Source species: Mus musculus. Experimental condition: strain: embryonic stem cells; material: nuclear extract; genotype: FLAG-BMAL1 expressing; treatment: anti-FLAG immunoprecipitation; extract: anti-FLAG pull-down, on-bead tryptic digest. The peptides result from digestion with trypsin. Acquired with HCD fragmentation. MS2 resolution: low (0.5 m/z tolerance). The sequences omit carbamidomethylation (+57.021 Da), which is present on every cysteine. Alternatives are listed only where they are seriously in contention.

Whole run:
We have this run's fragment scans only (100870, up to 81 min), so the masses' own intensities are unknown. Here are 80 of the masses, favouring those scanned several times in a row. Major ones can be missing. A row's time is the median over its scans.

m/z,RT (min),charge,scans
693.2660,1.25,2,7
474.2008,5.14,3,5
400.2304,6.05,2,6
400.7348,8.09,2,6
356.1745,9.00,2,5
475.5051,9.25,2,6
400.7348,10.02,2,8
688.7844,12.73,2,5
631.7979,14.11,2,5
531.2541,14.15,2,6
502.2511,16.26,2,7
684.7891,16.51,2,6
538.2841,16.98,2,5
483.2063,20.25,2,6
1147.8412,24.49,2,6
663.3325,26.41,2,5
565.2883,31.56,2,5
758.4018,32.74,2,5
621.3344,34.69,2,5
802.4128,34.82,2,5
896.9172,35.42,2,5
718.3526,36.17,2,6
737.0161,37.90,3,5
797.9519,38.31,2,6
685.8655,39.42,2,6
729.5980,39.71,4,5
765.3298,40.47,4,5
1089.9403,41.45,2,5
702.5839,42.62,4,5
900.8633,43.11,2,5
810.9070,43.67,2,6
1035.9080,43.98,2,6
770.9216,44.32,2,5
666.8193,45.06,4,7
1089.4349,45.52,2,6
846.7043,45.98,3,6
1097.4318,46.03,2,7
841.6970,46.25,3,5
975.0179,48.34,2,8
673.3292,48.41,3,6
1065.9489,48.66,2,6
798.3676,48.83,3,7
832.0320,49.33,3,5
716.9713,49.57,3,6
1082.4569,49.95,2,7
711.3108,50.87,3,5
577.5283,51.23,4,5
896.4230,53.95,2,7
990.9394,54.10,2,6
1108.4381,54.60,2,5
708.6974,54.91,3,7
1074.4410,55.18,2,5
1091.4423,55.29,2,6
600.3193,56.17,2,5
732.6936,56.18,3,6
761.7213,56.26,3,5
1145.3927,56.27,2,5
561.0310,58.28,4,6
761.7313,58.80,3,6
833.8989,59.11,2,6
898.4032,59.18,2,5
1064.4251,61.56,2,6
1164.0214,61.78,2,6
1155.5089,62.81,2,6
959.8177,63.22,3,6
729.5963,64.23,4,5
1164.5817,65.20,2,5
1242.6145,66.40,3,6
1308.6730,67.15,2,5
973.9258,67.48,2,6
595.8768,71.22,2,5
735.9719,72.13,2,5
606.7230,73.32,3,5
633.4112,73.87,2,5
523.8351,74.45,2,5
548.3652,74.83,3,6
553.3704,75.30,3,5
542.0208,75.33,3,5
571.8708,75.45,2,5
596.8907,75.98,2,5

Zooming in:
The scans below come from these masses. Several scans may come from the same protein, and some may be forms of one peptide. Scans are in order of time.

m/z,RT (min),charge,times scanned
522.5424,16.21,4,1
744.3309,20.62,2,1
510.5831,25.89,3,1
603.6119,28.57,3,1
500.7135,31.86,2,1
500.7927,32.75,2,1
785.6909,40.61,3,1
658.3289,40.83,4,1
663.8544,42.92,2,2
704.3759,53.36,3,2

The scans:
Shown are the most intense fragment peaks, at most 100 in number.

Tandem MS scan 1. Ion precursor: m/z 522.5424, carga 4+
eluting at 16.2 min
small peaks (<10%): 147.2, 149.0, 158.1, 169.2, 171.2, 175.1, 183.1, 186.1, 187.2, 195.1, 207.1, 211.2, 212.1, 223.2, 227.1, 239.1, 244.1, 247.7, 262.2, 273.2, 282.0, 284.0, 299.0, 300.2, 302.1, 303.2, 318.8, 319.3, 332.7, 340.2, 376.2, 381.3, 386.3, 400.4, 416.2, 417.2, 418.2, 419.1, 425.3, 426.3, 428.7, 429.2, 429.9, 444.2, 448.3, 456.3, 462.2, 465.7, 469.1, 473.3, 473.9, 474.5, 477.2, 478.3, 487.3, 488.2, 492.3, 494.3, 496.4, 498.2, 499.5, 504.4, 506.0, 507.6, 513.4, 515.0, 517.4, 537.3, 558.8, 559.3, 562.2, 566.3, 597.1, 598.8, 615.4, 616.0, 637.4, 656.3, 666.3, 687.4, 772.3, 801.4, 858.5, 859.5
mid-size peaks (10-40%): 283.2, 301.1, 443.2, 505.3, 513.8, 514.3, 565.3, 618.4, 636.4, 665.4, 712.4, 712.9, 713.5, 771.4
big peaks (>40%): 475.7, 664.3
Interpreted peaks:
175.1 → y1 +R
303.2 → y2 +K
473.9 → y8^2
443.2 → y12^3
712.4 → y13^2 +P
475.7 → y13^3
494.3 → b4
565.3 → b5 +A
283.2 → b5^2
664.3 → b6 +V
858.5 → b8 +PP
636.4 → a6
514.3 → y9-H2O^2 or b15-H2O^3
771.4 → b15-NH3^2 or b15-H2O^2
566.3 → b5+i
665.4 → b6+i
Hits:
1. RHEAAVPPLAVSSSRPEKR (near certain)

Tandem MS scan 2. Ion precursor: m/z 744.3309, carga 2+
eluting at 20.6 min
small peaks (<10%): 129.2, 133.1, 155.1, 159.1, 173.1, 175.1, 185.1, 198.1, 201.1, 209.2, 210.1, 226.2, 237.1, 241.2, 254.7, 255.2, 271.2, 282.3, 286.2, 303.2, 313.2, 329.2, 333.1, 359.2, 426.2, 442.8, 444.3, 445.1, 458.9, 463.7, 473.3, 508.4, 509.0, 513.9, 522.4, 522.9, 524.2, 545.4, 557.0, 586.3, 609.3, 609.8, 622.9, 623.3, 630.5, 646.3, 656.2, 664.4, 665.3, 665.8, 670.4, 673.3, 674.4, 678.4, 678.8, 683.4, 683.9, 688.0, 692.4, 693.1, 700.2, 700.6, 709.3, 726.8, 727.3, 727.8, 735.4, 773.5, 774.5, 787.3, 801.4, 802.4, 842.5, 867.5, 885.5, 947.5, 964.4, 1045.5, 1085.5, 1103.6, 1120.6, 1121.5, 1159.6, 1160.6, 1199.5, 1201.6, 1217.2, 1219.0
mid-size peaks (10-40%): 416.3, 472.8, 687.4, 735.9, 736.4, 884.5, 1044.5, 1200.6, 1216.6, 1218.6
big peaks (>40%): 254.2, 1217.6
Interpreted peaks:
175.1 → y1 +R
359.2 → y3 +PS
416.3 → y4 +G
545.4 → y5 +E
884.5 → y8 +PNQ
442.8 → y8^2
1044.5 → y9 +C
522.9 → y9^2
1159.6 → y10 +D
1216.6 → y11 +G
159.1 → b2 +AS
329.2 → b4 +LG
444.3 → b5 +D
867.5 → y8-NH3
254.2 → b3-H2O
735.4 → precursor-H2O^2
885.5 → y8+i
1045.5 → y9+i
1160.6 → y10+i
Hits:
1. ASLGDCPNQEGPSR (near certain)

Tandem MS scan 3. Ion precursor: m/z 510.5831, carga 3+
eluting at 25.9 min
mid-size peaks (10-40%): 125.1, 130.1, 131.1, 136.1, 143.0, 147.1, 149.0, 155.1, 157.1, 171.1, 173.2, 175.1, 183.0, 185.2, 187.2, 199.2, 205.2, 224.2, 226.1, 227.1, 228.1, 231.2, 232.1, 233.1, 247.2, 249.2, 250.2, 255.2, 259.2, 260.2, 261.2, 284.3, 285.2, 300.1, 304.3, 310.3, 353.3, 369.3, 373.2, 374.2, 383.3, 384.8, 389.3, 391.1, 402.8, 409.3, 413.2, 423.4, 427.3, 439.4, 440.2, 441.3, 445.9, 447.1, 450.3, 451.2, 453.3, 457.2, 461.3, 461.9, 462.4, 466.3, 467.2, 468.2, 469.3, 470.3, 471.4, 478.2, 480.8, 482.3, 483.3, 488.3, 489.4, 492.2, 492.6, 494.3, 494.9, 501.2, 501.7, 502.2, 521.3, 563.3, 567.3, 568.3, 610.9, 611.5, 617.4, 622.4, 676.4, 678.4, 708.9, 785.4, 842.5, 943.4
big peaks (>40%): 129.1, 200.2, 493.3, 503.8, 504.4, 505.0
Interpreted peaks:
175.1 → y1 +R
304.3 → y2 +E
488.3 → y4 +AL
617.4 → y5 +E
373.2 → y7^2 +GA
708.9 → y14^2
171.1 → b2 +IG
493.3 → b6
622.4 → b7 +E
785.4 → b8 +Y
842.5 → b9 +G
457.2 → b10^2 +A
678.4 → b14^2
470.3 → y4-H2O
200.2 → a3
505.0 → precursor-H2O^3
136.1 → imm Y
494.3 → b6+i
Hits:
1. IGGHGAEYGAEALER (very likely)

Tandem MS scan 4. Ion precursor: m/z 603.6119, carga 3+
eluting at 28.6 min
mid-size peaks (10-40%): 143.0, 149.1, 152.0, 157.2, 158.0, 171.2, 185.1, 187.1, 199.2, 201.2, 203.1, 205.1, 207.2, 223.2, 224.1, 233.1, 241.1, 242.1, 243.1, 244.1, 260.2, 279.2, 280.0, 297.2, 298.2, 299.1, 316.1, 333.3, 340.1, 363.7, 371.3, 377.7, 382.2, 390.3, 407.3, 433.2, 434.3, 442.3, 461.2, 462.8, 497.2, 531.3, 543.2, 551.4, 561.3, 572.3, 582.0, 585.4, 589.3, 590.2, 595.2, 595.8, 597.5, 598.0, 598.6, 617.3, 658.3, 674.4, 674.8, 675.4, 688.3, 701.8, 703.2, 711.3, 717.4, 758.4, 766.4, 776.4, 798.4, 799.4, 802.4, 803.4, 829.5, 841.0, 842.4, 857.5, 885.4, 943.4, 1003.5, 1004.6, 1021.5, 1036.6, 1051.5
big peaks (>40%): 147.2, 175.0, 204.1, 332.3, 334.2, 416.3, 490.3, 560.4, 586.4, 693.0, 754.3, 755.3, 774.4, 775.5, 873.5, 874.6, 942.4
Interpreted peaks:
147.2 → y1 +K
260.2 → y2 +I
407.3 → y3 +F
204.1 → y3^2
551.4 → y5 +GS
711.3 → y6 +C
798.4 → y7 +S
885.4 → y8 +S
942.4 → y9 +G
674.8 → y12^2 +RHL
461.2 → b4
617.3 → b5 +R
754.3 → b6 +H
377.7 → b6^2
658.3 → b12^2
701.8 → b13^2 +S
390.3 → y3-NH3
589.3 → a5
462.8 → b8^2 or y9-H2O^2
598.0 → precursor-H2O^3
755.3 → b6+i
943.4 → y9+i
Hits:
1. [Acetyl]-SSEDRHLGSSCGSFIK (near certain)

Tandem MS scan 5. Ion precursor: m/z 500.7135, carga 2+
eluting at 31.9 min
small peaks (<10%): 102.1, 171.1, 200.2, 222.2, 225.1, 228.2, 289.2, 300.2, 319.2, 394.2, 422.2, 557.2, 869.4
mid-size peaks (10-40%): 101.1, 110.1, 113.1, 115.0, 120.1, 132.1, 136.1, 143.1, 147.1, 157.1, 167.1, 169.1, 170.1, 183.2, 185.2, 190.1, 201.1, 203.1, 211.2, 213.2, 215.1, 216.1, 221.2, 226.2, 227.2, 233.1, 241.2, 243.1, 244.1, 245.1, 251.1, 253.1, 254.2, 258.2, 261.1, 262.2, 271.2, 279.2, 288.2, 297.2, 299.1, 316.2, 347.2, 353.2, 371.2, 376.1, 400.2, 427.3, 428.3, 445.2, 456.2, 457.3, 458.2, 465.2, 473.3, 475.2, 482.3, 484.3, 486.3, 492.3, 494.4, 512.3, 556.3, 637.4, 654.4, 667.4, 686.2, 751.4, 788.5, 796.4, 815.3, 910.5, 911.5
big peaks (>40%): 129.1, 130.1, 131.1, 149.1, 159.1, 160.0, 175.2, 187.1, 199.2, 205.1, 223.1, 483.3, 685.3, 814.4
Interpreted peaks:
175.2 → y1 +R
556.3 → y4 +YMS
685.3 → y5 +E
814.4 → y6 +E
316.2 → b2 +WE
445.2 → b3 +E
157.1 → y1-H2O
427.3 → b3-H2O
288.2 → a2
136.1 → imm Y
557.2 → y4+i
686.2 → y5+i
815.3 → y6+i
Hits:
1. WEEYMSR (near certain)

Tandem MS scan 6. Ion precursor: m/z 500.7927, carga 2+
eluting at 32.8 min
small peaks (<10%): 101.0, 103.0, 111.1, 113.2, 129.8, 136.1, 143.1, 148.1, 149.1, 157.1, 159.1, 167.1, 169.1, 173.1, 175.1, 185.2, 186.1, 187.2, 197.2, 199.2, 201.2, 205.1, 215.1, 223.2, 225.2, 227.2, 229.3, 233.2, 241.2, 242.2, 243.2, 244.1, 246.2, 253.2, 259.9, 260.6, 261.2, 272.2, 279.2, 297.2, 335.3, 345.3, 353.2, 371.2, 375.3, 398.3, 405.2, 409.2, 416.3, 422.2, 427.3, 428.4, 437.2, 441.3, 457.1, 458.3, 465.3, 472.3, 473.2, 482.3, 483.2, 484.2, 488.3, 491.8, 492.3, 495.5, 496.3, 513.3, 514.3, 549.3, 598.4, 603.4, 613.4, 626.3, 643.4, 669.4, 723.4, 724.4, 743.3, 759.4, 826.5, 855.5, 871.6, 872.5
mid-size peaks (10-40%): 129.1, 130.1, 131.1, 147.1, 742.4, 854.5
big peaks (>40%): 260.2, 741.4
Interpreted peaks:
147.1 → y1 +K
260.2 → y2 +L
488.3 → y4 +ID
872.5 → y7 +IRD
129.1 → b2 +GA
398.3 → b4 +IR
513.3 → b5 +D
626.3 → b6 +I
741.4 → b7 +D
854.5 → b8 +L
101.0 → a2
514.3 → b5+i
742.4 → b7+i
Hits:
1. GAIRDIDLK (near certain)

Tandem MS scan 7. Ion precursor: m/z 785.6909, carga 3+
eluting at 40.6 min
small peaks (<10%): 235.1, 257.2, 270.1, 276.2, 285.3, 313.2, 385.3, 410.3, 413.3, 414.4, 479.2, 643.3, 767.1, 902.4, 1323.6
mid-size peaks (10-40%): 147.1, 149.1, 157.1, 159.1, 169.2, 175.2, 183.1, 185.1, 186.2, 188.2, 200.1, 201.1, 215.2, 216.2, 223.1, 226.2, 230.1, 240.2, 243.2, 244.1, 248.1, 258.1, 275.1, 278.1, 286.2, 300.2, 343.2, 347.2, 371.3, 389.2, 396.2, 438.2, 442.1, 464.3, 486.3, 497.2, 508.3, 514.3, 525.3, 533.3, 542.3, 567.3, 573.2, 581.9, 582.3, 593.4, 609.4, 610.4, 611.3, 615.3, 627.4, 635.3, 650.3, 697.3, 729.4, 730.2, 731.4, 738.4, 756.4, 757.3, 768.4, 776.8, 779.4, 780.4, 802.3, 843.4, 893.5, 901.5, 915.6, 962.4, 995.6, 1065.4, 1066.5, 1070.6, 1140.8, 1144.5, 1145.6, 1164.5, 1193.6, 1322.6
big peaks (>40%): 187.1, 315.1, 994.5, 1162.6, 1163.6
Interpreted peaks:
147.1 → y1 +K
248.1 → y2 +T
650.3 → y5 +CEI
779.4 → y6 +E
893.5 → y7 +N
994.5 → y8 +T
1065.4 → y9 +A
1162.6 → y10 +P
581.9 → y10^2
1322.6 → y11 +C
215.2 → b2 +TI
343.2 → b3 +Q
514.3 → b5 +GN
627.4 → b6 +I
756.4 → b7 +E
1193.6 → b10 +YNC
497.2 → b5-NH3
609.4 → b6-H2O
610.4 → b6-NH3
738.4 → b7-H2O
901.5 → b8-H2O
187.1 → a2
486.3 → a5
757.3 → b7+i
780.4 → y6+i
902.4 → b8-H2O+i
995.6 → y8+i
1066.5 → y9+i
1163.6 → y10+i
1323.6 → y11+i
Hits:
1. TIQGNIEYNCPATNECEITK (near certain)

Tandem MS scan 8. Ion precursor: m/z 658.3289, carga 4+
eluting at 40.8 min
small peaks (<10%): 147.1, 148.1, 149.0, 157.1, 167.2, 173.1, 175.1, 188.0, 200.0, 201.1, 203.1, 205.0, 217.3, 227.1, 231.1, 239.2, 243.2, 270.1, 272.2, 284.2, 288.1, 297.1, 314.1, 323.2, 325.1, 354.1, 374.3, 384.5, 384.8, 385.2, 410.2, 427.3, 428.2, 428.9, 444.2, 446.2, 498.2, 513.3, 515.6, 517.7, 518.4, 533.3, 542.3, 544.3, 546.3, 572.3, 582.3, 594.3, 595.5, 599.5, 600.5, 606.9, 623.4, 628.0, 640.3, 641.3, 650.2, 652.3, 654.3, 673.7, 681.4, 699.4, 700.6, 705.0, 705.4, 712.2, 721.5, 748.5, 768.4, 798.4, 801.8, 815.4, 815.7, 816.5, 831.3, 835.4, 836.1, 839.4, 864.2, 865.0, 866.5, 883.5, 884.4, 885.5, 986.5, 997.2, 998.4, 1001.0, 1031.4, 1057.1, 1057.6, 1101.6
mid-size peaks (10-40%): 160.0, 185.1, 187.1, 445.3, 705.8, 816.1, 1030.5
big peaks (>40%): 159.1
Interpreted peaks:
147.1 → y1 +K
445.3 → y4 +PSN
544.3 → y5 +V
681.4 → y6 +H
768.4 → y7 +S
883.5 → y8 +D
1057.1 → y20^2
705.0 → y20^3
815.4 → y23^3 +TTE
187.1 → b2 +SV
288.1 → b3 +T
243.2 → y2-H2O
428.2 → y4-NH3
270.1 → b3-H2O
159.1 → a2
1030.5 → y9 or b10
446.2 → y4+i
Hits:
1. SVTTEPSSLKSPDASIFDSHVPSNK (near certain)

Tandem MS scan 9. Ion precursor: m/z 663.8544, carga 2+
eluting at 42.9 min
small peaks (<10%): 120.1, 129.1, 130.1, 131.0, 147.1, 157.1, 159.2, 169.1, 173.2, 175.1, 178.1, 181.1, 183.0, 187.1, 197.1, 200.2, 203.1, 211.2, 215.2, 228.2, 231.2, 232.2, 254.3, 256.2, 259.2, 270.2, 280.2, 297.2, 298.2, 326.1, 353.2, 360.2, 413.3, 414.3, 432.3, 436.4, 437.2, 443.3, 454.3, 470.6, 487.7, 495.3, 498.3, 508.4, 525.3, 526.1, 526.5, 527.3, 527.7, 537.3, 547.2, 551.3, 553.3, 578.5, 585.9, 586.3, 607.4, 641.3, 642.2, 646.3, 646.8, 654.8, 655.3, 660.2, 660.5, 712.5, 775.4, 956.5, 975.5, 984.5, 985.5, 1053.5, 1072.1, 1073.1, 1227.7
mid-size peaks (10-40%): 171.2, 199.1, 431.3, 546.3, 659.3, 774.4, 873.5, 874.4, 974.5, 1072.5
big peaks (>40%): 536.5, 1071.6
Interpreted peaks:
175.1 → y1 +R
431.3 → y4 +AQG
546.3 → y5 +D
659.3 → y6 +L
774.4 → y7 +D
873.5 → y8 +V
974.5 → y9 +T
1071.6 → y10 +P
536.5 → y10^2
585.9 → y11^2 +V
157.1 → b2 +VG
256.2 → b3 +V
353.2 → b4 +P
413.3 → y4-H2O
641.3 → y6-H2O
527.3 → y10-H2O^2
436.4 → b5-H2O
129.1 → a2
432.3 → y4+i
547.2 → y5+i
660.2 → y6+i
775.4 → y7+i
874.4 → y8+i
975.5 → y9+i
Hits:
1. VGVPTVDLDAQGR (near certain)

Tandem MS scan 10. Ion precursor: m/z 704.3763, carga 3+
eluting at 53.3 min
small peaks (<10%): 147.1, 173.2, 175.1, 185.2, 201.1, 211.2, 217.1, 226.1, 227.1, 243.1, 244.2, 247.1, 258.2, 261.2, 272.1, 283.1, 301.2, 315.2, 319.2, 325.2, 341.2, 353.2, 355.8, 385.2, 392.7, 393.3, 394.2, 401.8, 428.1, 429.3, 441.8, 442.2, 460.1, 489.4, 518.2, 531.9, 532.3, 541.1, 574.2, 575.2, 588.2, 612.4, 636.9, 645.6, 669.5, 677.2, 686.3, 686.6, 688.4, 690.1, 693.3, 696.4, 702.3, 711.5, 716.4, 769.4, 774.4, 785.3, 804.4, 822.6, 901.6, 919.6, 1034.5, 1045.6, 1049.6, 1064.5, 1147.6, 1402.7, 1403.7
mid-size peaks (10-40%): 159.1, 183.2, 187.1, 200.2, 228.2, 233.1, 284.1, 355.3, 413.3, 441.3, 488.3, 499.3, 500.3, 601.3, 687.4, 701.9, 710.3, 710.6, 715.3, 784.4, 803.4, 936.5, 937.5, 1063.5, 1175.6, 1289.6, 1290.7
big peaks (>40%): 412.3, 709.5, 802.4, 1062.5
Interpreted peaks:
147.1 → y1 +K
315.2 → y3 +PA
412.3 → y4 +P
499.3 → y5 +S
612.4 → y6 +I
709.5 → y7 +P
355.3 → y7^2
822.6 → y8 +L
936.5 → y9 +N
1049.6 → y10 +L
385.2 → b3 +RLD
601.3 → b5 +SE
301.2 → b5^2
715.3 → b6 +N
802.4 → b7 +S
401.8 → b7^2
1062.5 → b9 +PY
531.9 → b9^2
1175.6 → b10 +L
588.2 → b10^2
1289.6 → b11 +N
1402.7 → b12 +L
701.9 → b12^2
200.2 → y2-H2O
919.6 → y9-NH3
784.4 → b7-H2O
687.4 → a6
413.3 → y4+i
500.3 → y5+i
710.3 → y7+i
716.4 → b6+i
803.4 → b7+i
937.5 → y9+i
1063.5 → b9+i
1290.7 → b11+i
1403.7 → b12+i
Hits:
1. RLDSENSPYLNLPISPPAK (near certain)

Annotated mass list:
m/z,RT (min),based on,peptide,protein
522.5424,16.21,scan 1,RHEAAVPPLAVSSSRPEKR,Zc3h14
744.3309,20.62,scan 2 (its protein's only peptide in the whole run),ASLGDCPNQEGPSR,Tatdn2 (rests on one peptide)
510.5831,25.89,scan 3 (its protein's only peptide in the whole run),IGGHGAEYGAEALER,Hba (or a close relative) (rests on one peptide)
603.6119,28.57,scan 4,[Acetyl]-SSEDRHLGSSCGSFIK,Esrrb
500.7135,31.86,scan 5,WEEYMSR,Aqr
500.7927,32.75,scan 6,GAIRDIDLK,Srsf1
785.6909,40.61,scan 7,TIQGNIEYNCPATNECEITK,Esrrb
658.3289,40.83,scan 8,SVTTEPSSLKSPDASIFDSHVPSNK,Zc3h14
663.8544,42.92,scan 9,VGVPTVDLDAQGR,Aqr
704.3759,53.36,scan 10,RLDSENSPYLNLPISPPAK,Esrrb

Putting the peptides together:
- Scans 1 and 8: 2 peptides of Zinc finger CCCH domain-containing protein 14 (Zc3h14, Q8BJ05). These scans cover residues 75-99 and 109-127 of its 735 residues.
- Scans 4, 7 and 10: 3 peptides of Steroid hormone receptor ERR2 (Esrrb, Q61539). These scans cover residues 2-17, 130-149 and 188-206 of its 433 residues.
- Scans 5 and 9: 2 peptides of RNA helicase aquarius (Aqr, Q8CFQ3). These scans cover residues 944-950 and 1130-1142 of its 1481 residues.